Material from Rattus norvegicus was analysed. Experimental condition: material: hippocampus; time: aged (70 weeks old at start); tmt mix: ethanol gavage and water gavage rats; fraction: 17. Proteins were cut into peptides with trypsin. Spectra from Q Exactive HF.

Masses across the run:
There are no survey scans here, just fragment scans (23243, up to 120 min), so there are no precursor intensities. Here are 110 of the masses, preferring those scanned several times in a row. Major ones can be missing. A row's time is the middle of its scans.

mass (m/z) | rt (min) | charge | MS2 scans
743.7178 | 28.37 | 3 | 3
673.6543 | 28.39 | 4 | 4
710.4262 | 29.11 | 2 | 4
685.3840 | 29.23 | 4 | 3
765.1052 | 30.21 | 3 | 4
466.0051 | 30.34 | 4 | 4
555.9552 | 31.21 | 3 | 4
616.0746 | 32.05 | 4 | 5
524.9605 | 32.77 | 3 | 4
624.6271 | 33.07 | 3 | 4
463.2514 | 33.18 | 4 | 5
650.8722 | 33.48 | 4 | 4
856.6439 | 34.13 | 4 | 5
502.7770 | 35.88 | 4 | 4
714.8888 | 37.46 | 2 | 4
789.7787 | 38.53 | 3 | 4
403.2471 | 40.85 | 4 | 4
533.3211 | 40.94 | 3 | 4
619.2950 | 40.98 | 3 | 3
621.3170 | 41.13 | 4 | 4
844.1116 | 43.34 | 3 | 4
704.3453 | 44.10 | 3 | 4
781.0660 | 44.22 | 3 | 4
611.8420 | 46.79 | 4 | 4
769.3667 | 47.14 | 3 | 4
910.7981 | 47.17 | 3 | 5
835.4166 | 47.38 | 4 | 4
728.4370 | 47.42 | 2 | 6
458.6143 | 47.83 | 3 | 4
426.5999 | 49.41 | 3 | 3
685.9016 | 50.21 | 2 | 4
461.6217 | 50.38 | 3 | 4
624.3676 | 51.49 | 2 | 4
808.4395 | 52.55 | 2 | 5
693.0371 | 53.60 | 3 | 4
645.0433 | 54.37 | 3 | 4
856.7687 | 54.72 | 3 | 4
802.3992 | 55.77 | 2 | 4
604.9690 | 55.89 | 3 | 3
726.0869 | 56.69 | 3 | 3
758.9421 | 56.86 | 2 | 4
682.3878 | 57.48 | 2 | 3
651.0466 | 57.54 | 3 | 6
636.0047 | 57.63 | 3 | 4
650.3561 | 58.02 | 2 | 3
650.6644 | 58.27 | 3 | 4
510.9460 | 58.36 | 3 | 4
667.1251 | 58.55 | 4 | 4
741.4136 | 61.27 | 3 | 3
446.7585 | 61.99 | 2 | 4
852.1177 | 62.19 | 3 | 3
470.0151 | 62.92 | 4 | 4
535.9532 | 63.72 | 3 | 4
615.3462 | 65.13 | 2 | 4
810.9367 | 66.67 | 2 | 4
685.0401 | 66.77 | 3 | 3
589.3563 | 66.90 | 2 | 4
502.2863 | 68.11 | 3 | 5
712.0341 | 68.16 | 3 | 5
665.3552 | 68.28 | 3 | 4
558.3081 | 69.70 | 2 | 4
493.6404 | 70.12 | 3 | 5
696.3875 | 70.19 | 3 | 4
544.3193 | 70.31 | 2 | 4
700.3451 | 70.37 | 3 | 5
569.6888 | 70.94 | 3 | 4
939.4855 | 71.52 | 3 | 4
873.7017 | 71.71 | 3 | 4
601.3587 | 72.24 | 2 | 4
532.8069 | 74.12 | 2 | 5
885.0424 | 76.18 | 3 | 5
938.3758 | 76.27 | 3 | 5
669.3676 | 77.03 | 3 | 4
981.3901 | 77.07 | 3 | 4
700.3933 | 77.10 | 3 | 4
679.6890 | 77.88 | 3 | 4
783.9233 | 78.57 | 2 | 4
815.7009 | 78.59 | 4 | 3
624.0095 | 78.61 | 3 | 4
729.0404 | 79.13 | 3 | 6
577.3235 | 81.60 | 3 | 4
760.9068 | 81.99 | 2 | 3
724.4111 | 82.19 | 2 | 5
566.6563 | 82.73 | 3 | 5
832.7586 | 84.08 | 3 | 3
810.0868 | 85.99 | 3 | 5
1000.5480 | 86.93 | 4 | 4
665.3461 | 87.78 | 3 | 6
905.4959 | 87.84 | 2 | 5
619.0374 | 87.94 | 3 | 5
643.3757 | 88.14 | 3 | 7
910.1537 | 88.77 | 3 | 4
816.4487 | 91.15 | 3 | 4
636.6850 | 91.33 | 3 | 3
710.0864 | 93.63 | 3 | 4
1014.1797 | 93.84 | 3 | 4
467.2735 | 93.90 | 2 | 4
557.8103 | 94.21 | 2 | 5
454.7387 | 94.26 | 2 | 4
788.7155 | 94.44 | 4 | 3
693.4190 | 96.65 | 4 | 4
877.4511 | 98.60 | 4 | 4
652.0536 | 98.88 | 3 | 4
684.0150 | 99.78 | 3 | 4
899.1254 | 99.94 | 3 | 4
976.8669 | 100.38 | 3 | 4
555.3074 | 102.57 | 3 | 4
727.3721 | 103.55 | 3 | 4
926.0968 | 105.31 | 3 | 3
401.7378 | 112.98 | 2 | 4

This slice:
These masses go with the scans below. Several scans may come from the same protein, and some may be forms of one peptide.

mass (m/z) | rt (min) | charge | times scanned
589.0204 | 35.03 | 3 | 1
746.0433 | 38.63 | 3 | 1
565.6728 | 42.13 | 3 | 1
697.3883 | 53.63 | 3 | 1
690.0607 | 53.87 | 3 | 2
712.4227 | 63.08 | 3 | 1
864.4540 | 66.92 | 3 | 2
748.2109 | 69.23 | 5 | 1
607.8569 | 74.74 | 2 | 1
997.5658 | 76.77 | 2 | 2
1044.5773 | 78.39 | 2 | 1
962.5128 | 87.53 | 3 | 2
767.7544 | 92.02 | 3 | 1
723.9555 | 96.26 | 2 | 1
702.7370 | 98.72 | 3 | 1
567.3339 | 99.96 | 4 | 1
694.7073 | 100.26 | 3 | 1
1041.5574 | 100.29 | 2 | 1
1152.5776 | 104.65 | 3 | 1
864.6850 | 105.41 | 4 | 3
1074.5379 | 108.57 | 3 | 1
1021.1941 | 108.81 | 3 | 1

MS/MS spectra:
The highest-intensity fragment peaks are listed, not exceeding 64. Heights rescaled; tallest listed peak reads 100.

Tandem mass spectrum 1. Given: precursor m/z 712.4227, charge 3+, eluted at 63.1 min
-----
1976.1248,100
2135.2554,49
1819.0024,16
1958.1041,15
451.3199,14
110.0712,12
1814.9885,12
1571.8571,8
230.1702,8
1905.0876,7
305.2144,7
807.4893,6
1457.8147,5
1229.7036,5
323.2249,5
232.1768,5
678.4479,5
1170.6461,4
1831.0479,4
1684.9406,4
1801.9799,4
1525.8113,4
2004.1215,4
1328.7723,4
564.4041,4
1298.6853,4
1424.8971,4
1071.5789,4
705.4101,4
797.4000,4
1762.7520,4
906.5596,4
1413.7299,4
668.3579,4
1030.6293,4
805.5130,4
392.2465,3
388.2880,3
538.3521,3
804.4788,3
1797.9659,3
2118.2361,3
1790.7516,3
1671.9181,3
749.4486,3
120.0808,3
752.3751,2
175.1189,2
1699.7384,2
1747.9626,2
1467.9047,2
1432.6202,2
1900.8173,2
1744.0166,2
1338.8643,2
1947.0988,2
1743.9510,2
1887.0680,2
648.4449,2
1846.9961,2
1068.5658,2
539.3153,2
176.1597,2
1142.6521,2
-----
Ion assignments: y1 +K(tmtpro) 451.3199, y2 +L 564.4041, y3 +N 678.4479, y4 +E 807.4893, y5 +V 906.5596, y6 +K(tmtpro) 1338.8643, y7 +E 1467.9047, y9 +FE 1744.0166, b1 +(tmtpro)-S 392.2465, b2 +F 539.3153, b3 +E 668.3579, b4 +E 797.4000, b5 +K(tmtpro) 1229.7036, b6 +V 1328.7723, b7 +E 1457.8147, b8 +N 1571.8571, b9 +L 1684.9406, parent 2135.2554, imm(F) 120.0808, cleaved tag 305.2144
Proposed sequence: (tmtpro)-SFEEK(tmtpro)VENLK(tmtpro)
Certainty: 99%
Competing matches: nothing close
From: Tumor protein D52 (Tpd52, A0ABK0LBP7)

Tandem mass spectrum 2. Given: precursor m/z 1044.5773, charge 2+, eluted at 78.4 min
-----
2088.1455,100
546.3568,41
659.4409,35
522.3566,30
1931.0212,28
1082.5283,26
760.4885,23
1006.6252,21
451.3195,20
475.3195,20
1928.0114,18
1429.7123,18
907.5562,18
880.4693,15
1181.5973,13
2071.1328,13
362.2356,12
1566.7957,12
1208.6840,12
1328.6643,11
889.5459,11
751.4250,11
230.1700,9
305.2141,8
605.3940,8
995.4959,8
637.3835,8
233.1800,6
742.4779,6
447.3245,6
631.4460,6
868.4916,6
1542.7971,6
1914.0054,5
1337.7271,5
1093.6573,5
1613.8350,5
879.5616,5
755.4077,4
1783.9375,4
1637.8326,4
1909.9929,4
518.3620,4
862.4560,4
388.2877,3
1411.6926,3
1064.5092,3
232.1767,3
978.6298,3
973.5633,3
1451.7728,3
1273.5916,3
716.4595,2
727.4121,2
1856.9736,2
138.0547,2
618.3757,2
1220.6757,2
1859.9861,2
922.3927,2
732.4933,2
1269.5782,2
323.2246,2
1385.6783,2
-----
Ion assignments: y1 +K(tmtpro) 451.3195, y2 +A 522.3566, y3 +D 637.3835, y4 +N 751.4250, y5 +E 880.4693, y6 +D 995.4959, y7 +S 1082.5283, y8 +V 1181.5973, y9 +F 1328.6643, y10 +T 1429.7123, y11 +I 1542.7971, y12 +A 1613.8350, b1 +(tmtpro)-G 362.2356, b2 +L 475.3195, b3 +A 546.3568, b4 +I 659.4409, b5 +T 760.4885, b6 +F 907.5562, b7 +V 1006.6252, b8 +S 1093.6573, b9 +D 1208.6840, b10 +E 1337.7271, b11 +N 1451.7728, b12 +D 1566.7957, b13 +A 1637.8326, y5-H2O 862.4560, y7-H2O 1064.5092, y10-H2O 1411.6926, b5-H2O 742.4779, b6-H2O 889.5459, a2 447.3245, a3 518.3620, a4 631.4460, a5 732.4933, a6 879.5616, a7 978.6298, parent 2088.1455, cleaved tag 305.2141
Proposed sequence: (tmtpro)-GLAITFVSDENDAK(tmtpro)
Certainty: 99%
Competing matches: nothing close
From: Spliceosome RNA helicase Ddx39b (Ddx39b, Q63413)

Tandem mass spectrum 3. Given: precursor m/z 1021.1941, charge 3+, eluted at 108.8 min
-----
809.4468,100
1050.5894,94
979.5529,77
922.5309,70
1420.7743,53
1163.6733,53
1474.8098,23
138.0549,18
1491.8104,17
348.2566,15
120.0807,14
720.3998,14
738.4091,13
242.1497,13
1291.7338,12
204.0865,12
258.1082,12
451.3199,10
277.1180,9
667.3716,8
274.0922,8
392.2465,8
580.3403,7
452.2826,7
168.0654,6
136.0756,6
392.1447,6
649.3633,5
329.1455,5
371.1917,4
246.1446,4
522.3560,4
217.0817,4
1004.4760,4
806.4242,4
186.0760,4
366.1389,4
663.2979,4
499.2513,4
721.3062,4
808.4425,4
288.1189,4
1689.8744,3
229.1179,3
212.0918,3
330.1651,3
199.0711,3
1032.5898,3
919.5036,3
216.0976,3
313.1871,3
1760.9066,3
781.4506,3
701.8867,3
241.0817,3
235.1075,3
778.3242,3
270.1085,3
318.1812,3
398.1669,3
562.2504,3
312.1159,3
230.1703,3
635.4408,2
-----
Ion assignments: y2 +NL 246.1446, b1 +(tmtpro)-F 452.2826, b2 +Q 580.3403, b3 +S 667.3716, b4 +A 738.4091, b5 +A 809.4468, b6 +I 922.5309, b7 +G 979.5529, b8 +A 1050.5894, b9 +L 1163.6733, b10 +Q 1291.7338, b11 +E 1420.7743, b12 +A 1491.8104, y2-NH3 229.1179, y3-NH3 330.1651, y6-NH3 721.3062, b3-H2O 649.3633, b4-H2O 720.3998, b14-H2O 1689.8744, b15-H2O 1760.9066, a5 781.4506, SE-H2O internal 199.0711, QS internal 216.0976, SE internal 217.0817, AY internal 235.1075, LQ internal 242.1497, QE internal 258.1082, EAS-H2O internal 270.1085, FE internal 277.1180, EAS internal 288.1189, ALQ internal 313.1871, GLF internal 318.1812, QEA internal 329.1455, LQE internal 371.1917, FED internal 392.1447, imm(F) 120.0807, imm(Y) 136.0756
Proposed sequence: (tmtpro)-FQSAAIGALQEASEAYLVGLFEDTNL
Certainty: 99%
Competing matches: nothing close
From: Histone H3.3 (H3-3b, P84245)

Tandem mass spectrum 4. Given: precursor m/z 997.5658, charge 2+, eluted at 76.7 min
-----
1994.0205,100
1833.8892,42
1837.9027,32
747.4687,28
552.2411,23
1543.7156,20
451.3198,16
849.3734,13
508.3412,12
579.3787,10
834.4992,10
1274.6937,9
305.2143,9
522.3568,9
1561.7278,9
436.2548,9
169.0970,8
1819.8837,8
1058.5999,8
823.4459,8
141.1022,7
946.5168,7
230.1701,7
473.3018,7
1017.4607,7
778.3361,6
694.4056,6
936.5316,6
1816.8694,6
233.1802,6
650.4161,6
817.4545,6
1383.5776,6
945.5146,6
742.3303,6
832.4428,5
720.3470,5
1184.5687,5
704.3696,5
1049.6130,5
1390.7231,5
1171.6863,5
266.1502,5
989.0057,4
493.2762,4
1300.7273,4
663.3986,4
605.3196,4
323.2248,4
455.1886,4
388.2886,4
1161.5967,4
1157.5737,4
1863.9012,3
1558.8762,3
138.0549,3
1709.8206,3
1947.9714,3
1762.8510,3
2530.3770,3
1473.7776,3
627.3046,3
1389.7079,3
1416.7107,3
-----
Ion assignments: y1 +K(tmtpro) 451.3198, y2 +A 522.3568, y4 +GD 694.4056, y5 +E 823.4459, y6 +I 936.5316, y7 +L 1049.6130, y12 1558.8762, b1 +(tmtpro)-M 436.2548, b2 +G 493.2762, b4 +PN 704.3696, b5 +L 817.4545, b6 +Q 945.5146, b7 +L 1058.5999, b8 +I 1171.6863, b9 +E 1300.7273, cleaved tag 305.2143
Proposed sequence: (tmtpro)-MGPNLQLIEGDAK(tmtpro)
Certainty: 98%
Competing matches: nothing close
From: Conserved oligomeric Golgi complex subunit 4 (Cog4, A6IZ72)

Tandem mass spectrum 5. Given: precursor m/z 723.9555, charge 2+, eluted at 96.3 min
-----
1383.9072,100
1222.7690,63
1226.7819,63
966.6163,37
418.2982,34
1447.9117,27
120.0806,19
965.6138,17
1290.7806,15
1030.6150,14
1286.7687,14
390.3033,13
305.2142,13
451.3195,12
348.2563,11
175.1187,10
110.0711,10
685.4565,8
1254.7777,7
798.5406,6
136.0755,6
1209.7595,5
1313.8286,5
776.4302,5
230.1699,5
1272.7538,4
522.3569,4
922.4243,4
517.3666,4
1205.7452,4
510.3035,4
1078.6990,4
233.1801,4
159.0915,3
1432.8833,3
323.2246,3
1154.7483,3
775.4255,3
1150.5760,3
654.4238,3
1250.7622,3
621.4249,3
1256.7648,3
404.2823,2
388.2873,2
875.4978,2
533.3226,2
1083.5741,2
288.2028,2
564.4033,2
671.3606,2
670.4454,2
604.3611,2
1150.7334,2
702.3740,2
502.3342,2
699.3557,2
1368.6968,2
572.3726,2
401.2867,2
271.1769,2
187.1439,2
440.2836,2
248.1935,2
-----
Ion assignments: y1 +R 175.1187, y2 +I 288.2028, y3 +I 401.2867, y4 +T 502.3342, b1 +(tmtpro)-L 418.2982, b3 +PG 572.3726, b4 +L 685.4565, b5 +L 798.5406, y2-NH3 271.1769, y9-CH4SO 965.6138, b9-H2O 1254.7777, a1 390.3033, cleaved tag 305.2142
Proposed sequence: (tmtpro)-LPGLLM(ox)TIIR
Certainty: 90%
Competing matches: nothing close
From: Coatomer subunit beta (Copb1, P23514)

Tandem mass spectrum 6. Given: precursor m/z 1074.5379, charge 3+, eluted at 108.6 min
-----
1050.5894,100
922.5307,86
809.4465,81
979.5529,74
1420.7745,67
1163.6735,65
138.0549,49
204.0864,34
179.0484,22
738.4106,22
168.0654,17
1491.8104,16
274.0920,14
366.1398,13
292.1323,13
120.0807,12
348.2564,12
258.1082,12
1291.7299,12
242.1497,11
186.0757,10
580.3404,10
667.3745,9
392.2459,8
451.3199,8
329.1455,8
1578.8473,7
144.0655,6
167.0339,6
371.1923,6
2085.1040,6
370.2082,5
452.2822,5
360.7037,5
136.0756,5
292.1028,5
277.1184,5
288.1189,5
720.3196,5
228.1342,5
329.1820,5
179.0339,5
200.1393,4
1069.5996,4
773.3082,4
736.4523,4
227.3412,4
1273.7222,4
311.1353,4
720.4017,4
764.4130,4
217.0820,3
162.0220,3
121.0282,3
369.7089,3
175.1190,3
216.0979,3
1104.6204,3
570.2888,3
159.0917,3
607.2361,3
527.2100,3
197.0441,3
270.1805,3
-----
Relative to scan 3, this peptide measures about 160.03 Da heavier. The peaks in common include scan 3's b5, b6, b7, b8, b9, b10, b11 and b12.
Ion assignments: y1 +C(cam) 179.0484, y2 +L 292.1323, b1 +(tmtpro)-F 452.2822, b2 +Q 580.3404, b3 +S 667.3745, b4 +A 738.4106, b5 +A 809.4465, b6 +I 922.5307, b7 +G 979.5529, b8 +A 1050.5894, b9 +L 1163.6735, b10 +Q 1291.7299, b11 +E 1420.7745, b12 +A 1491.8104, b13 +S 1578.8473, b4-H2O 720.4017, b10-H2O 1273.7222, NL-CO internal 200.1393, QS internal 216.0979, SE internal 217.0820, NL internal 228.1342, LQ internal 242.1497, QE internal 258.1082, LVG internal 270.1805, FE internal 277.1184, EAS internal 288.1189, QEA-H2O internal 311.1353, QEA internal 329.1455, TNL internal 329.1820, GALQ internal 370.2082, LQE internal 371.1923, imm(F) 120.0807, imm(Y) 136.0756
Proposed sequence: (tmtpro)-FQSAAIGALQEASEAYLVGLFEDTNLC(cam)
Certainty: 99%
Competing matches: nothing close
From: Histone H3.3 (H3-3b, P84245)

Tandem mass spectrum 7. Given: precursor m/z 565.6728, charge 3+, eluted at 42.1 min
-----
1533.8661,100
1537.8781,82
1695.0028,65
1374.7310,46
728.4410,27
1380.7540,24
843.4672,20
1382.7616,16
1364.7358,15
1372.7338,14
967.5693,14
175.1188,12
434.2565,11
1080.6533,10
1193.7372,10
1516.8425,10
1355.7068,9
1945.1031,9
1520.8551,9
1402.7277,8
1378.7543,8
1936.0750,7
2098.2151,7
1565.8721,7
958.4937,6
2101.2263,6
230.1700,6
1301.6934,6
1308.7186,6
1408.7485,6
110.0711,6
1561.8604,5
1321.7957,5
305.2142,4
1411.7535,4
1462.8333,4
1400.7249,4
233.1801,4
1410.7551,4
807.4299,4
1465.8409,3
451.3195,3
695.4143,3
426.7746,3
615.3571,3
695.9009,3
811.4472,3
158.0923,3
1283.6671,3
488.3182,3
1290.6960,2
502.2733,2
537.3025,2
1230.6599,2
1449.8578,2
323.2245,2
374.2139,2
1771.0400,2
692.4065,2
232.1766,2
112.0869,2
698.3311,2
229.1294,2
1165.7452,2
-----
Ion assignments: y1 +R 175.1188, y3 +QA 374.2139, y4 +Q 502.2733, y5 +L 615.3571, y6 +L 728.4410, y7 +D 843.4672, y8 +D 958.4937, b2++ +(tmtpro)-K(tmtpro)D 426.7746, b3 +D 967.5693, b4 +L 1080.6533, b5 +L 1193.7372, b6 +Q 1321.7957, b7 +Q 1449.8578, y1-NH3 158.0923, y2-NH3 229.1294, a5 1165.7452, parent 1695.0028, imm(R-NH3) 112.0869, cleaved tag 305.2142
Proposed sequence: (tmtpro)-K(tmtpro)DDLLQQAR
Certainty: 99%
Competing matches: nothing close
From: E3 ubiquitin-protein ligase AMFR (Amfr, A0A0G2K437)

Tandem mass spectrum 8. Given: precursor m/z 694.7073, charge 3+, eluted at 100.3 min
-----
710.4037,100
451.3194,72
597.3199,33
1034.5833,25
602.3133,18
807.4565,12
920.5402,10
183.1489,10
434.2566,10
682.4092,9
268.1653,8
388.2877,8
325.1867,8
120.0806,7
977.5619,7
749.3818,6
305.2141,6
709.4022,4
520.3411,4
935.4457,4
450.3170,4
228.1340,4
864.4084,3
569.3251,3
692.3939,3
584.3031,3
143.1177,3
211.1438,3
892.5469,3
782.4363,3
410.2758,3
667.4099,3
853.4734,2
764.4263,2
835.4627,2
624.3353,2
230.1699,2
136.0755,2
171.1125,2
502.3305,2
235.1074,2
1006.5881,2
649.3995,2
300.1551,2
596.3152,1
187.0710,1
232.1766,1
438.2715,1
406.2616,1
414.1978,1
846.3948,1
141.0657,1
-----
Ion assignments: y1 +K(tmtpro) 451.3194, y2 +C(triox) 602.3133, y3 +F 749.3818, y4 +D 864.4084, y5 +A 935.4457, b1 +(tmtpro)-E 434.2566, b2 +Y 597.3199, b3 +L 710.4037, b4 +P 807.4565, b5 +I 920.5402, b6 +G 977.5619, b7 +G 1034.5833, y2-H2O 584.3031, y4-H2O 846.3948, b3-H2O 692.3939, a1 406.2616, a2 569.3251, a3 682.4092, a5 892.5469, a7 1006.5881, IG-CO internal 143.1177, IG internal 171.1125, LP-CO internal 183.1489, AD internal 187.0710, LP internal 211.1438, IGG internal 228.1340, PIG internal 268.1653, LAD internal 300.1551, PIGG internal 325.1867, PIGGL internal 438.2715, imm(F) 120.0806, imm(Y) 136.0755, cleaved tag 305.2141
Proposed sequence: (tmtpro)-EYLPIGGLADFC(triox)K(tmtpro)
Certainty: 90%
Competing matches: nothing close
From: Aspartate aminotransferase, mitochondrial (Got2, P00507)

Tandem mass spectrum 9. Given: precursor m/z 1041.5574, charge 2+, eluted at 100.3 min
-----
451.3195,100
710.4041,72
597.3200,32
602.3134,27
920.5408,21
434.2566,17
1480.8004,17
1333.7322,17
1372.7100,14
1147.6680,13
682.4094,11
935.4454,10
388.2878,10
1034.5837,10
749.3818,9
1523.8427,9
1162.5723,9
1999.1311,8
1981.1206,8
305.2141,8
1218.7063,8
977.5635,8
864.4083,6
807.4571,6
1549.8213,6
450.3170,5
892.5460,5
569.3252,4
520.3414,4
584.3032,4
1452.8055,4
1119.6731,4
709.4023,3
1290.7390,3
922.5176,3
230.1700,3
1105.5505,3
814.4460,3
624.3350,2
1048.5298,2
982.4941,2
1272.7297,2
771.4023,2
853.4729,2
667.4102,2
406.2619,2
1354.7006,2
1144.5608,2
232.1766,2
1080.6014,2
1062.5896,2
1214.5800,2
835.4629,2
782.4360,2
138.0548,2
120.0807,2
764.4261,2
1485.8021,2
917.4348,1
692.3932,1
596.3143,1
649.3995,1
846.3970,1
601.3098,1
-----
The same neutral mass as scan 8, at another charge and at about the same time. Shared peaks include that scan's b5, b6, b7, y1, y2, y3, y4 and y5.
Ion assignments: y1 +K(tmtpro) 451.3195, y2 +C(triox) 602.3134, y3 +F 749.3818, y4 +D 864.4083, y5 +A 935.4454, y6 +L 1048.5298, y7 +G 1105.5505, y8 +G 1162.5723, y10 +PI 1372.7100, y11 +L 1485.8021, b1 +(tmtpro)-E 434.2566, b2 +Y 597.3200, b3 +L 710.4041, b4 +P 807.4571, b5 +I 920.5408, b6 +G 977.5635, b7 +G 1034.5837, b8 +L 1147.6680, b9 +A 1218.7063, b10 +D 1333.7322, b11 +F 1480.8004, y2-H2O 584.3032, y4-H2O 846.3970, y5-H2O 917.4348, y8-H2O 1144.5608, y10-H2O 1354.7006, b3-H2O 692.3932, a1 406.2619, a2 569.3252, a3 682.4094, a5 892.5460, a8 1119.6731, a11 1452.8055, imm(F) 120.0807, cleaved tag 305.2141
Proposed sequence: (tmtpro)-EYLPIGGLADFC(triox)K(tmtpro)
Certainty: 90%
Competing matches: nothing close
From: Aspartate aminotransferase, mitochondrial (Got2, P00507)

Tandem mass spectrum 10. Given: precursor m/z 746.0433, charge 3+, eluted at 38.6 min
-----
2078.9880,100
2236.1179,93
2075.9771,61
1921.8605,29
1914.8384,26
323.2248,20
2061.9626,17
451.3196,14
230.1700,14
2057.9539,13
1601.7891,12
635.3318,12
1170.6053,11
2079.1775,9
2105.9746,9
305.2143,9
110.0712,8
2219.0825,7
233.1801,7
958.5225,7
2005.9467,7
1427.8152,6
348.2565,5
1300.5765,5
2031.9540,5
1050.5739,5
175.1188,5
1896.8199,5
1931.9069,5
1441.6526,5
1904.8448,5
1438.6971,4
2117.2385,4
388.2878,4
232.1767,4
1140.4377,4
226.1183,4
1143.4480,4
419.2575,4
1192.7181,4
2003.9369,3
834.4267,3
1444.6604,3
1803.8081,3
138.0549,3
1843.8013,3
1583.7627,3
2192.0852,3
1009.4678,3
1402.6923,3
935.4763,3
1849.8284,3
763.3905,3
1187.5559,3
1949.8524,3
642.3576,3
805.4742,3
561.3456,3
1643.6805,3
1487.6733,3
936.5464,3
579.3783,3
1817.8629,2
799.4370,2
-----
Ion assignments: y1 +K(tmtpro) 451.3196, y2 +Q 579.3783, y6 936.5464, y8 +PD(na) 1170.6053, y10 +TM 1402.6923, y12 +QA 1601.7891, y14 +TD 1817.8629, b1 +(tmtpro)-N 419.2575, b3 +TD 635.3318, b4 +Q 763.3905, b5 +A 834.4267, b6 +T 935.4763, b9 +MPD(na) 1300.5765, y5-NH3 805.4742, parent 2236.1179, cleaved tag 305.2143
Proposed sequence: (tmtpro)-NTDQATMPDNTAAQK(tmtpro), carrying a sodium ion in place of a proton (+21.982 Da) at an undetermined site
Certainty: 40%
Competing matches: something unlisted - 60%
From: Myosin heavy chain 14 (Myh14, A0A8I6A9A3), if the peptide is right

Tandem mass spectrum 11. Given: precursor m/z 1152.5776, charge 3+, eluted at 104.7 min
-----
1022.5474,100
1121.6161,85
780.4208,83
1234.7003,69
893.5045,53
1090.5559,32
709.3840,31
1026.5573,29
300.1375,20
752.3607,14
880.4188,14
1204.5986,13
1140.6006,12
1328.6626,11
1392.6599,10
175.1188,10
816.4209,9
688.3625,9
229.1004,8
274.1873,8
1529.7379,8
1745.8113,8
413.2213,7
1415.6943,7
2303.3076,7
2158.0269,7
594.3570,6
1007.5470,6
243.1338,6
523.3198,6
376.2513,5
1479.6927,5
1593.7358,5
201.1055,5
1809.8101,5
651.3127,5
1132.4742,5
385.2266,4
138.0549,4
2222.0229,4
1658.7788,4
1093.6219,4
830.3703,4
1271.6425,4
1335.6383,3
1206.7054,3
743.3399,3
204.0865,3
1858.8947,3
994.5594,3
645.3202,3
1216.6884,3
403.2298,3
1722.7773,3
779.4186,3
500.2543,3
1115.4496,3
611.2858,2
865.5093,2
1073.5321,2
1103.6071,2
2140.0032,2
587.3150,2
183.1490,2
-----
Ion assignments: y1 +R 175.1188, y2 +V 274.1873, y3 +E 403.2298, y5 +M(ox)T 651.3127, y6 +T 752.3607, y7 +Q 880.4188, y9 +PI 1090.5559, y10 +N 1204.5986, y11 +M 1335.6383, y12 +G 1392.6599, y13 +S 1479.6927, y14 +N 1593.7358, y15 +E 1722.7773, y16 +S 1809.8101, y20 2222.0229, b1 +(tmtpro)-A 376.2513, b2 +F 523.3198, b3 +A 594.3570, b4 +D 709.3840, b5 +A 780.4208, b6 +L 893.5045, b7 +E 1022.5474, b8 +V 1121.6161, b9 +I 1234.7003, y5-CH4SO 587.3150, y6-CH4SO 688.3625, y7-CH4SO 816.4209, y9-CH4SO 1026.5573, y9-NH3 1073.5321, y10-CH4SO 1140.6006, y11-CH4SO 1271.6425, y12-CH4SO 1328.6626, y13-CH4SO 1415.6943, y14-CH4SO 1529.7379, y15-CH4SO 1658.7788, y16-CH4SO 1745.8113, y17-CH4SO 1858.8947, y20-CH4SO 2158.0269, b8-H2O 1103.6071, b9-H2O 1216.6884, a6 865.5093, a7 994.5594, a8 1093.6219, a9 1206.7054, PM-CO internal 201.1055, PM internal 229.1004, LE internal 243.1338, PMA internal 300.1375, IPMA internal 413.2213, PMALS internal 500.2543
Proposed sequence: (tmtpro)-AFADALEVIPMALSENSGMNPIQTM(ox)TEVR
Certainty: 99%
Competing matches: nothing close
From: T-complex protein 1 subunit epsilon (Cct5, Q68FQ0)

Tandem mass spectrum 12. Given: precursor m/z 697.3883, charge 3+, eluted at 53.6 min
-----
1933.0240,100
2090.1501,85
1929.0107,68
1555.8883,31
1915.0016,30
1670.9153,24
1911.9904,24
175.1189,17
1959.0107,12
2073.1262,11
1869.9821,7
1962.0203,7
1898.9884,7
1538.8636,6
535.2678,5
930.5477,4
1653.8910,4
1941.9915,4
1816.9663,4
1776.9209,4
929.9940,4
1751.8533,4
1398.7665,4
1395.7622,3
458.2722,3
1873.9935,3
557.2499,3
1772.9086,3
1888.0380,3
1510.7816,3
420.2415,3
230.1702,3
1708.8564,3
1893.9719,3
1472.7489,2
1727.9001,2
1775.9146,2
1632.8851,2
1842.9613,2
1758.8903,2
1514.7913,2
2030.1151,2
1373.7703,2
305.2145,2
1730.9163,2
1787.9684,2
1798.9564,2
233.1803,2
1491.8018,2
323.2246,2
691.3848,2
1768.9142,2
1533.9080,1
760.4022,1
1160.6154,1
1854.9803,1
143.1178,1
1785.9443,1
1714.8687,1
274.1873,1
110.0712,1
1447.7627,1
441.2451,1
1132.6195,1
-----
Ion assignments: y1 +R 175.1189, y2 +V 274.1873, y4 +PS 458.2722, y8 930.5477, y11 +NGK(tmtpro) 1533.9080, y12 +D(na) 1670.9153, b1 +(tmtpro)-D 420.2415, b2 +D(na) 557.2499, b5 +NGK(tmtpro) 1160.6154, b8++ +PYV 760.4022, b9 +L 1632.8851, b11 +PS 1816.9663, y4-NH3 441.2451, y12-NH3 1653.8910, b11-H2O 1798.9564, a5 1132.6195, parent-H2O+++ 691.3848, parent 2090.1501, cleaved tag 305.2145
Proposed sequence: (tmtpro)-DDNGK(tmtpro)PYVLPSVR, carrying a sodium ion in place of a proton (+21.982 Da) at an undetermined site
Certainty: 40%
Competing matches: something unlisted - 60%
From: Aspartate aminotransferase, mitochondrial (Got2, P00507), if the peptide is right

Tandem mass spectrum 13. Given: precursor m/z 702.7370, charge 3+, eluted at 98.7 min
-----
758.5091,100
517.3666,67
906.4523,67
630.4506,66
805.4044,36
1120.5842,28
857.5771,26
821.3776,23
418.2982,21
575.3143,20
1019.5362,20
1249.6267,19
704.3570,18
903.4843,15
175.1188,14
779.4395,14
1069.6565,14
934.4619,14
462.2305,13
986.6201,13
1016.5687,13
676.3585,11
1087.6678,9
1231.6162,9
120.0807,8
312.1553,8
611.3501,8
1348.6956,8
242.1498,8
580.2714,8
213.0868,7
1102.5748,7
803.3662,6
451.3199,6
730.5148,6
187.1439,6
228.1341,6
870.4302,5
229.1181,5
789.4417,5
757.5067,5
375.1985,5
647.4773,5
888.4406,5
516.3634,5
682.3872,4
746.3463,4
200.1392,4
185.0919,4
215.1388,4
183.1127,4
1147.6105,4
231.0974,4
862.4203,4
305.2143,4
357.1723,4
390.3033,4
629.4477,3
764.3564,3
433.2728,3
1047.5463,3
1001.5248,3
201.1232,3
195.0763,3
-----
Ion assignments: y1 +R 175.1188, y3 +AE 375.1985, y4 +S 462.2305, y5 +L 575.3143, y6 +E 704.3570, y7 +T 805.4044, y8 +T 906.4523, y9 +L 1019.5362, y10 +T 1120.5842, y11 +E 1249.6267, y12 +V 1348.6956, b1 +(tmtpro)-L 418.2982, b2 +V 517.3666, b3 +L 630.4506, b4 +Q 758.5091, b5 +V 857.5771, b6 +E 986.6201, b7 +T 1087.6678, y8-H2O 888.4406, y9-H2O 1001.5248, y10-H2O 1102.5748, y11-H2O 1231.6162, b7-H2O 1069.6565, a1 390.3033, a4 730.5148, LS-H2O internal 183.1127, TL-CO internal 187.1439, QV-CO internal 200.1392, LS internal 201.1232, ET-H2O internal 213.0868, TL internal 215.1388, QV internal 228.1341, VE internal 229.1181, ET internal 231.0974, LQ internal 242.1498, cleaved tag 305.2143
Proposed sequence: (tmtpro)-LVLQVETLTTELSAER
Certainty: 99%
Competing matches: nothing close
From: Myosin heavy chain 14 (Myh14, A0A8I6A9A3)

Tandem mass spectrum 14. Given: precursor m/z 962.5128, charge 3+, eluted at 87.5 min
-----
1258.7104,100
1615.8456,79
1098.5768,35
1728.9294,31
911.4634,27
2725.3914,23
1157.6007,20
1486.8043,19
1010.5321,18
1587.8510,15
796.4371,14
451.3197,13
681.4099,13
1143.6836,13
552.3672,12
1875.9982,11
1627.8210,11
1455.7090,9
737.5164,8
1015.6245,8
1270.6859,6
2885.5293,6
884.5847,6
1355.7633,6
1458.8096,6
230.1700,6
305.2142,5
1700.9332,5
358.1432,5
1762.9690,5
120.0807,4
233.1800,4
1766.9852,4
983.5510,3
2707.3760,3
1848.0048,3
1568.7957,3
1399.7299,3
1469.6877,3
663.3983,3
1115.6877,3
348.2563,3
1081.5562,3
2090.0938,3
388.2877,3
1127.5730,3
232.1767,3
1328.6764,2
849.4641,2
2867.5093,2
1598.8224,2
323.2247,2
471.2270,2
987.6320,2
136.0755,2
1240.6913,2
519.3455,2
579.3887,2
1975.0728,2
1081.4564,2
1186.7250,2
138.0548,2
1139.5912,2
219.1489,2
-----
Ion assignments: y1 +K(tmtpro) 451.3197, y2 +T 552.3672, y3 +E 681.4099, y4 +D 796.4371, y5 +D 911.4634, y6 +V 1010.5321, y7 +F 1157.6007, y8 +I 1270.6859, y9 +E 1399.7299, y11 +PM 1627.8210, b1 +(tmtpro)-K(tmtpro) 737.5164, b2 +F 884.5847, b3 +M 1015.6245, b4 +Q 1143.6836, b5 +D 1258.7104, b6 +P 1355.7633, b7 +M 1486.8043, b8 +E 1615.8456, b9 +I 1728.9294, b10 +F 1875.9982, b11 +V 1975.0728, b12 +D 2090.0938, y3-H2O 663.3983, y7-H2O 1139.5912, b5-H2O 1240.6913, b8-NH3 1598.8224, a3 987.6320, a4 1115.6877, a7 1458.8096, a8 1587.8510, a9 1700.9332, a10 1848.0048, parent 2885.5293, PME internal 358.1432, PMEI internal 471.2270, imm(F) 120.0807, cleaved tag 305.2142
Proposed sequence: (tmtpro)-K(tmtpro)FMQDPMEIFVDDETK(tmtpro)
Certainty: 99%
Competing matches: nothing close
From: Spliceosome RNA helicase Ddx39b (Ddx39b, Q63413)

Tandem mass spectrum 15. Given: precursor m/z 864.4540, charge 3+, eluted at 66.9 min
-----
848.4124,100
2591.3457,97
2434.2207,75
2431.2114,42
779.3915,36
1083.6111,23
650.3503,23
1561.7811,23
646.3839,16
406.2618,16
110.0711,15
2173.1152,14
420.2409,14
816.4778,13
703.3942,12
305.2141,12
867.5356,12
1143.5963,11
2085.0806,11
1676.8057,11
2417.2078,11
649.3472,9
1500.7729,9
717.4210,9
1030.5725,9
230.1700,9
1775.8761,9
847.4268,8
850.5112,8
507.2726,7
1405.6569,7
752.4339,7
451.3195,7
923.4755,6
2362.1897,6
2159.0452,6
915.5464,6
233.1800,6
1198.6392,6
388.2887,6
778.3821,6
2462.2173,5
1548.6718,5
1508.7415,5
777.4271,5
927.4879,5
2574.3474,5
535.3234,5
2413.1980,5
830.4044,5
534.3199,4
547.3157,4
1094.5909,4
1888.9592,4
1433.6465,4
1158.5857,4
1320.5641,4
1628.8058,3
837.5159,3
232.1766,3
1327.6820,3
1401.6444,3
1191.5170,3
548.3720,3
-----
Ion assignments: y1 +K(tmtpro) 451.3195, y4 +PYR 867.5356, y6 +SE 1083.6111, y7 +D 1198.6392, y8 +E 1327.6820, y10 +SF 1561.7811, y11 +D 1676.8057, y12 +V 1775.8761, y13 +L 1888.9592, y15 +PV 2085.0806, b1 +(tmtpro)-D 420.2409, b2 +S 507.2726, b4 +PV 703.3942, b5 +L 816.4778, b6 +V 915.5464, b7 +D 1030.5725, b11 1508.7415, y4-NH3 850.5112, parent 2591.3457, cleaved tag 305.2141
Proposed sequence: (tmtpro)-DSPVLVDSFEDSEPYRK(tmtpro)
Certainty: 99%
Competing matches: nothing close
From: Histidine-rich glycoprotein (Hrg, Q99PS8)

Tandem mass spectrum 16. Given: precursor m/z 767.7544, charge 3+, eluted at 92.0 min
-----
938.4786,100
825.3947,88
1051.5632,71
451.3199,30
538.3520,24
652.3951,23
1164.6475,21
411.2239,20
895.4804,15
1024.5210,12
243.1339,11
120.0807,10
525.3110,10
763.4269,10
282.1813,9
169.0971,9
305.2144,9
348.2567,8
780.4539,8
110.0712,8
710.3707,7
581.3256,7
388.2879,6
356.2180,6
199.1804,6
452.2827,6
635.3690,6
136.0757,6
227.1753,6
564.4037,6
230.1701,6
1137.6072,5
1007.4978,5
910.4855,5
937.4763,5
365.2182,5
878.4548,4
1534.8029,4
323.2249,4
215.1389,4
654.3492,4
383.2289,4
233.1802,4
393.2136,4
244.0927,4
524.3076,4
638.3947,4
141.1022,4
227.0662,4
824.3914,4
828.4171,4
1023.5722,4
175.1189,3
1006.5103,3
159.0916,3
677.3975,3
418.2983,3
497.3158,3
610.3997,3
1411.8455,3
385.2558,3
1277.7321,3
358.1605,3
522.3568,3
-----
Ion assignments: y1 +K(tmtpro) 451.3199, y2 +S 538.3520, y3 +N 652.3951, y4 +Q 780.4539, y5 +D 895.4804, y6 +E 1024.5210, y7 +L 1137.6072, b1 +(tmtpro)-F 452.2827, b2 +E 581.3256, b3 +E 710.3707, b4 +D 825.3947, b5 +L 938.4786, b6 +L 1051.5632, b7 +L 1164.6475, b8 +L 1277.7321, y3-NH3 635.3690, y4-NH3 763.4269, y5-NH3 878.4548, y6-H2O 1006.5103, y6-NH3 1007.4978, a5 910.4855, a6 1023.5722, LL-CO internal 199.1804, LE-CO internal 215.1389, LL internal 227.1753, LE internal 243.1339, DQ internal 244.0927, LLE internal 356.2180, EDL internal 358.1605, imm(F) 120.0807, cleaved tag 305.2144
Proposed sequence: (tmtpro)-FEEDLLLLEDQNSK(tmtpro)
Certainty: 99%
Competing matches: nothing close
From: Myosin heavy chain 14 (Myh14, A0A8I6A9A3)

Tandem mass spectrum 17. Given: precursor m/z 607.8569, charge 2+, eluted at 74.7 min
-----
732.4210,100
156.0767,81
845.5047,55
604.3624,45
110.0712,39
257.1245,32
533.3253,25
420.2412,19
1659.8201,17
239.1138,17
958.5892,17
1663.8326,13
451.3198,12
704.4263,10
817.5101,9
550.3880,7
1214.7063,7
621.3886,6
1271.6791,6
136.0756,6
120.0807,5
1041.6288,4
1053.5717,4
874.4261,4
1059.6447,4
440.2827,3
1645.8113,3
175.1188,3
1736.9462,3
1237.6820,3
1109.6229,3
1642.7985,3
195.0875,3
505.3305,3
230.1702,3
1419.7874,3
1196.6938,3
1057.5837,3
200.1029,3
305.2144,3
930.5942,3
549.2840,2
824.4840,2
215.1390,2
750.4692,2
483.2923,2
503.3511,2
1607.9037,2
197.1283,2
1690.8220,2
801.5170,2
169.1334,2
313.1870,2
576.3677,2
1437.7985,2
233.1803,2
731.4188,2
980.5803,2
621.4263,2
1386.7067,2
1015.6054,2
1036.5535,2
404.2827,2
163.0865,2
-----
Ion assignments: y1 +H 156.0767, y2 +T 257.1245, y4 +LL 483.2923, b1 +(tmtpro)-D 420.2412, b2 +I 533.3253, b3 +A 604.3624, b4 +Q 732.4210, b5 +L 845.5047, b6 +L 958.5892, b7 +T 1059.6447, y2-H2O 239.1138, b7-H2O 1041.6288, a2 505.3305, a3 576.3677, a4 704.4263, a5 817.5101, a6 930.5942, parent 1214.7063, LT-H2O internal 197.1283, AQ internal 200.1029, LT internal 215.1390, IAQ internal 313.1870, imm(H) 110.0712, cleaved tag 305.2144
Proposed sequence: (tmtpro)-DIAQLLTH
Certainty: 99%
Competing matches: nothing close
From: Protein SCAI (Scai, A0A8I6GB80)

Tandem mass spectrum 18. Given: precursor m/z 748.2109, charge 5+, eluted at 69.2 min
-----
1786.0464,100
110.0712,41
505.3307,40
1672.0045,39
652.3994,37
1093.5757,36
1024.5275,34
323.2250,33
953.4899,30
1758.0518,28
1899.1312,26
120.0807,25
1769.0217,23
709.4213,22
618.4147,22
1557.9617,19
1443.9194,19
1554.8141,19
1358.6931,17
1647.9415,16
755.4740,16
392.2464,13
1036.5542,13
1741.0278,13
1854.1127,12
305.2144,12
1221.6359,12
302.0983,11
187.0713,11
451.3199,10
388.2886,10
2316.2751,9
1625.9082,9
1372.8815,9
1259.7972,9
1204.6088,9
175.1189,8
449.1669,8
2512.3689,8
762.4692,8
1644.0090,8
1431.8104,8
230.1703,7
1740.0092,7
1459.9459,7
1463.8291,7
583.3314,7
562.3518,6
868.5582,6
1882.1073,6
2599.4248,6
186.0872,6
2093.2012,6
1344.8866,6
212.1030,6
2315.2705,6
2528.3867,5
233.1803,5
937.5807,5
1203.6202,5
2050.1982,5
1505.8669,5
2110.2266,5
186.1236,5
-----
Ion assignments: y1 +R 175.1189, y5 583.3314, y10 1036.5542, y11 +G 1093.5757, y12 +Q 1221.6359, y13 +H 1358.6931, y15 +PV 1554.8141, y19 2316.2751, b1 +(tmtpro)-S 392.2464, b2 +I 505.3307, b3 +F 652.3994, b4 +G 709.4213, b6 +ED 953.4899, b7 +A 1024.5275, y12-H2O 1203.6202, y12-NH3 1204.6088, y21-NH3 2512.3689, GED internal 302.0983, FGED internal 449.1669, SIEK(tmtpro) internal 762.4692, imm(H) 110.0712, imm(F) 120.0807, cleaved tag 305.2144
Proposed sequence: (tmtpro)-SIFGEDALANVSIEK(tmtpro)PVHQGPDAAVTGHIR
Certainty: 90%
Competing matches: nothing close
From: Coatomer subunit beta (Copb1, P23514)

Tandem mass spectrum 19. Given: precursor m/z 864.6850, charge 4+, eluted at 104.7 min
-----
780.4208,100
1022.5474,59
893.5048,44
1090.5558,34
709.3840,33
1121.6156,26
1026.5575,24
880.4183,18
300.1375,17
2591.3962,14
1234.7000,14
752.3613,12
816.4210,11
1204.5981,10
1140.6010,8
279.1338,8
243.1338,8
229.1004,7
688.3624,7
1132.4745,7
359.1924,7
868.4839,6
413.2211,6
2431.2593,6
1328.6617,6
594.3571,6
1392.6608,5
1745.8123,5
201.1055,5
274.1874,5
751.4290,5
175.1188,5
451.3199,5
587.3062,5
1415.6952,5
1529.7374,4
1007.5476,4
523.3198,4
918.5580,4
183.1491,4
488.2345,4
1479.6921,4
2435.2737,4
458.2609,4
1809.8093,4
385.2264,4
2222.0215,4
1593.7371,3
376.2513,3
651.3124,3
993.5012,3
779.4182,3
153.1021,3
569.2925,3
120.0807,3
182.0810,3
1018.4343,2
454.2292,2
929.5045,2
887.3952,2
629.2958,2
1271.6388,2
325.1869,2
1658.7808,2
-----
The same neutral mass as scan 11, in a different charge state and at about the same time. The peaks in common include scan 11's y7, y9, y10, y12, y13, y14, y16 and y20.
Ion assignments: y1 +R 175.1188, y2 +V 274.1874, y5 +M(ox)TE 651.3124, y6 +T 752.3613, y7 +Q 880.4183, y8 +I 993.5012, y9 +P 1090.5558, y10 +N 1204.5981, y12 +GM 1392.6608, y13 +S 1479.6921, y14 +N 1593.7371, y16 +SE 1809.8093, y20 2222.0215, b1 +(tmtpro)-A 376.2513, b2 +F 523.3198, b3 +A 594.3571, b4 +D 709.3840, b5 +A 780.4208, b6 +L 893.5048, b7 +E 1022.5474, b8 +V 1121.6156, b9 +I 1234.7000, y6-CH4SO 688.3624, y7-CH4SO 816.4210, y8-CH4SO 929.5045, y9-CH4SO 1026.5575, y10-CH4SO 1140.6010, y11-CH4SO 1271.6388, y12-CH4SO 1328.6617, y13-CH4SO 1415.6952, y14-CH4SO 1529.7374, y15-CH4SO 1658.7808, y16-CH4SO 1745.8123, PM-CO internal 201.1055, PM internal 229.1004, LE internal 243.1338, PMA internal 300.1375, NPI internal 325.1869, IPMA internal 413.2211, PMALSE internal 629.2958, imm(F) 120.0807
Proposed sequence: (tmtpro)-AFADALEVIPMALSENSGMNPIQTM(ox)TEVR
Certainty: 99%
Competing matches: nothing close
From: T-complex protein 1 subunit epsilon (Cct5, Q68FQ0)

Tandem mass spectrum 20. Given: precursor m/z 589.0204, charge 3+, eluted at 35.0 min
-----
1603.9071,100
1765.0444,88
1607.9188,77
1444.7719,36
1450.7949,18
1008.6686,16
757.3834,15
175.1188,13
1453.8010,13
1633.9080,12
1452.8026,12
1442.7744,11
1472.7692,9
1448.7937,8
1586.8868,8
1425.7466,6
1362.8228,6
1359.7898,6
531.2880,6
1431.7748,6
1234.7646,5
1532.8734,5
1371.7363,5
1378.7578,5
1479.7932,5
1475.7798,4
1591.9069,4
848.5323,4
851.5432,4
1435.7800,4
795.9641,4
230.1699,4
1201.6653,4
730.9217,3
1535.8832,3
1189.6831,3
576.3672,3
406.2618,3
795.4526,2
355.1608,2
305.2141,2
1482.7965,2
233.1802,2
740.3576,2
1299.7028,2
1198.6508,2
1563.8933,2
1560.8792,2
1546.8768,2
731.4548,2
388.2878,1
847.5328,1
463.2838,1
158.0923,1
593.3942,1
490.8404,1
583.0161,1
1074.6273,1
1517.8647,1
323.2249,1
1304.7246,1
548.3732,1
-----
Ion assignments: y1 +R 175.1188, y4 +QVE 531.2880, y6 +PE 757.3834, y7 +K(tmtpro) 1189.6831, y9 +GL 1359.7898, b1 +(tmtpro)-T 406.2618, b2 +G 463.2838, b3 +L 576.3672, b4 +K(tmtpro) 1008.6686, b6 +PE 1234.7646, b7 +Q 1362.8228, b8++ +V 731.4548, b9++ +E 795.9641, y1-NH3 158.0923, y6-NH3 740.3576, a3 548.3732, parent-H2O+++ 583.0161, parent 1765.0444, cleaved tag 305.2141
Proposed sequence: (tmtpro)-TGLK(tmtpro)PEQVER
Certainty: 99%
Competing matches: nothing close
From: Aspartate aminotransferase, mitochondrial (Got2, P00507)

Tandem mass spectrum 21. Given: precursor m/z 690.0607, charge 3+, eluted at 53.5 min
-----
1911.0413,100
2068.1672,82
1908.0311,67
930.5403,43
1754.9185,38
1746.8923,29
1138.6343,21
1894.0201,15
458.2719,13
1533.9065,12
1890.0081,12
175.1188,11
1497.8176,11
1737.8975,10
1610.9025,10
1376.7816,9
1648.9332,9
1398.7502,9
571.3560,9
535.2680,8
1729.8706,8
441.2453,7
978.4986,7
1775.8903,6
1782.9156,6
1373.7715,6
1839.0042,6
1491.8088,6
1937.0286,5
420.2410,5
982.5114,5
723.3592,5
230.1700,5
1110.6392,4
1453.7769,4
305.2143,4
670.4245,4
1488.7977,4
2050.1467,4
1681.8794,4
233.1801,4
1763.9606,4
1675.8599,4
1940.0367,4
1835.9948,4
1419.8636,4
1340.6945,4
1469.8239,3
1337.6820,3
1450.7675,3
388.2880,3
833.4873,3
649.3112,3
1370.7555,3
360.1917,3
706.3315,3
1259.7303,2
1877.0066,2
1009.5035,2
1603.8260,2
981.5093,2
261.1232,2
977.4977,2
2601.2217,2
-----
Ion assignments: y1 +R 175.1188, y4 +PSV 458.2719, y5 +L 571.3560, y6 +V 670.4245, y7 +Y 833.4873, y8 +P 930.5403, y10 +GK(tmtpro) 1419.8636, y11 +N 1533.9065, y12 +D 1648.9332, b1 +(tmtpro)-D 420.2410, b2 +D 535.2680, b3 +N 649.3112, b4 +G 706.3315, b5 +K(tmtpro) 1138.6343, b7 +PY 1398.7502, b8 +V 1497.8176, b9 +L 1610.9025, y4-NH3 441.2453, a5 1110.6392, a7 1370.7555, a8 1469.8239, parent 2068.1672, PYV internal 360.1917, cleaved tag 305.2143
Proposed sequence: (tmtpro)-DDNGK(tmtpro)PYVLPSVR
Certainty: 99%
Competing matches: nothing close
From: Aspartate aminotransferase, mitochondrial (Got2, P00507)

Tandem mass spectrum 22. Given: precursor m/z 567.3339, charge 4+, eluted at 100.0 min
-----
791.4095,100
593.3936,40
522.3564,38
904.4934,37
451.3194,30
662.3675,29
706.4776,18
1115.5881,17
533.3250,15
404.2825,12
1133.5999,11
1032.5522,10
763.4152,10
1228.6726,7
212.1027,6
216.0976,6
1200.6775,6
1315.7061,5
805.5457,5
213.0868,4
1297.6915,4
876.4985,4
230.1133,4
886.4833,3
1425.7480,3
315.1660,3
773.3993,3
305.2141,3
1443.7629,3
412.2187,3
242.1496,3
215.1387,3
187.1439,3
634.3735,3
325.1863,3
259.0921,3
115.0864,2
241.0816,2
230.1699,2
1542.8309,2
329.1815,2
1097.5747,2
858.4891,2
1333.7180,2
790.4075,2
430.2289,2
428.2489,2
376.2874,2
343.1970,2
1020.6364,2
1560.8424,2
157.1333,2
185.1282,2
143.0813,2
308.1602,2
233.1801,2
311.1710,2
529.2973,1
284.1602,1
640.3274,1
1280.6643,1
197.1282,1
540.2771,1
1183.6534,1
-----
Ion assignments: y1 +K(tmtpro) 451.3194, y2 +A 522.3564, y3 +A 593.3936, y4 +L 706.4776, y5 +V 805.5457, y7 +SQ 1020.6364, b1 +(tmtpro)-V 404.2825, b2 +E 533.3250, b3 +E 662.3675, b4 +E 791.4095, b5 +I 904.4934, b6 +Q 1032.5522, b7 +T 1133.5999, b9 +LS 1333.7180, b11 +QV 1560.8424, y13-H2O++ 858.4891, b4-H2O 773.3993, b5-H2O 886.4833, b7-H2O 1115.5881, b8-H2O 1228.6726, b9-H2O 1315.7061, b10-H2O 1443.7629, b11-H2O 1542.8309, a1 376.2874, a3 634.3735, a4 763.4152, a5 876.4985, AA-CO internal 115.0864, AA internal 143.0813, LA-CO internal 157.1333, LA internal 185.1282, TL-CO internal 187.1439, TL-H2O internal 197.1282, QT-H2O internal 212.1027, TL internal 215.1387, SQ internal 216.0976, QT internal 230.1133, EE-H2O internal 241.0816, IQ internal 242.1496, EE internal 259.0921, LSQ-H2O internal 311.1710, SQV internal 315.1660, IQT-H2O internal 325.1863, LSQ internal 329.1815, IQT internal 343.1970, LSQV internal 428.2489, QTLS internal 430.2289, cleaved tag 305.2141
Proposed sequence: (tmtpro)-VEEEIQTLSQVLAAK(tmtpro)
Certainty: 99%
Competing matches: nothing close
From: Tumor protein D52 (Tpd52, A0ABK0LBP7)

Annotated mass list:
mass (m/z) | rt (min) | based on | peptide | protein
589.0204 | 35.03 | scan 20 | (tmtpro)-TGLK(tmtpro)PEQVER | Got2
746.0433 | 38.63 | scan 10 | (tmtpro)-NTDQATMPDNTAAQK(tmtpro), carrying a sodium ion in place of a proton (+21.982 Da) at an undetermined site (only a guess) | Myh14, if the peptide is right
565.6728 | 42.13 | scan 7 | (tmtpro)-K(tmtpro)DDLLQQAR | Amfr
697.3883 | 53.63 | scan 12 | (tmtpro)-DDNGK(tmtpro)PYVLPSVR + a sodium ion in place of a proton (+21.982 Da) (site open) (only a guess) | Got2, if the peptide is right
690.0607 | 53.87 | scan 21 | (tmtpro)-DDNGK(tmtpro)PYVLPSVR | Got2
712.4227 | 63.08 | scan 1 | (tmtpro)-SFEEK(tmtpro)VENLK(tmtpro) | Tpd52
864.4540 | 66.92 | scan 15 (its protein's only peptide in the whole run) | (tmtpro)-DSPVLVDSFEDSEPYRK(tmtpro) | Hrg (rests on one peptide)
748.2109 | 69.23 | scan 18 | (tmtpro)-SIFGEDALANVSIEK(tmtpro)PVHQGPDAAVTGHIR | Copb1
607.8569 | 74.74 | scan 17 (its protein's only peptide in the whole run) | (tmtpro)-DIAQLLTH | Scai (rests on one peptide)
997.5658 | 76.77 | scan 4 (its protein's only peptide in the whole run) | (tmtpro)-MGPNLQLIEGDAK(tmtpro) | Cog4 (rests on one peptide)
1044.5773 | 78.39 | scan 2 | (tmtpro)-GLAITFVSDENDAK(tmtpro) | Ddx39b
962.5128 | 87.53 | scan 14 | (tmtpro)-K(tmtpro)FMQDPMEIFVDDETK(tmtpro) | Ddx39b
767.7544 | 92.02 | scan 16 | (tmtpro)-FEEDLLLLEDQNSK(tmtpro) | Myh14
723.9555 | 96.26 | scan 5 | (tmtpro)-LPGLLM(ox)TIIR | Copb1
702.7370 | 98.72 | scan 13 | (tmtpro)-LVLQVETLTTELSAER | Myh14
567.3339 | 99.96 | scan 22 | (tmtpro)-VEEEIQTLSQVLAAK(tmtpro) | Tpd52
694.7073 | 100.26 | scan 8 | (tmtpro)-EYLPIGGLADFC(triox)K(tmtpro) | Got2
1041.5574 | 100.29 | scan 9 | (tmtpro)-EYLPIGGLADFC(triox)K(tmtpro) | Got2
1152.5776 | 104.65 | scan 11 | (tmtpro)-AFADALEVIPMALSENSGMNPIQTM(ox)TEVR | Cct5
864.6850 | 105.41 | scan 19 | (tmtpro)-AFADALEVIPMALSENSGMNPIQTM(ox)TEVR | Cct5
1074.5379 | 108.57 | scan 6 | (tmtpro)-FQSAAIGALQEASEAYLVGLFEDTNLC(cam) | H3-3b
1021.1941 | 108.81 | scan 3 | (tmtpro)-FQSAAIGALQEASEAYLVGLFEDTNL | H3-3b

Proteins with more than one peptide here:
- Scans 1 and 22: 2 peptides of Tumor protein D52 (Tpd52, A0ABK0LBP7). These scans cover residues 184-198 and 297-306 of its 346 residues.
- Scans 2 and 14: 2 peptides of Spliceosome RNA helicase Ddx39b (Ddx39b, Q63413). These scans cover residues 241-256 and 385-398 of its 428 residues.
- Scans 3 and 6: 2 peptides of Histone H3.3 (H3-3b, P84245). These scans cover residues 85-111 of its 136 residues.
- Scans 5 and 18: 2 peptides of Coatomer subunit beta (Copb1, P23514). These scans cover residues 55-64 and 899-928 of its 953 residues.
- Scans 8, 9, 20 and 21: 3 peptides of Aspartate aminotransferase, mitochondrial (Got2, P00507). These scans cover residues 69-81, 95-107 and 384-393 of its 430 residues. Scan 12 may belong here too.
- Scans 13 and 16: 2 peptides of Myosin heavy chain 14 (Myh14, A0A8I6A9A3). These scans cover residues 1045-1058 and 1824-1839 of its 2041 residues. Scan 10 may belong here too.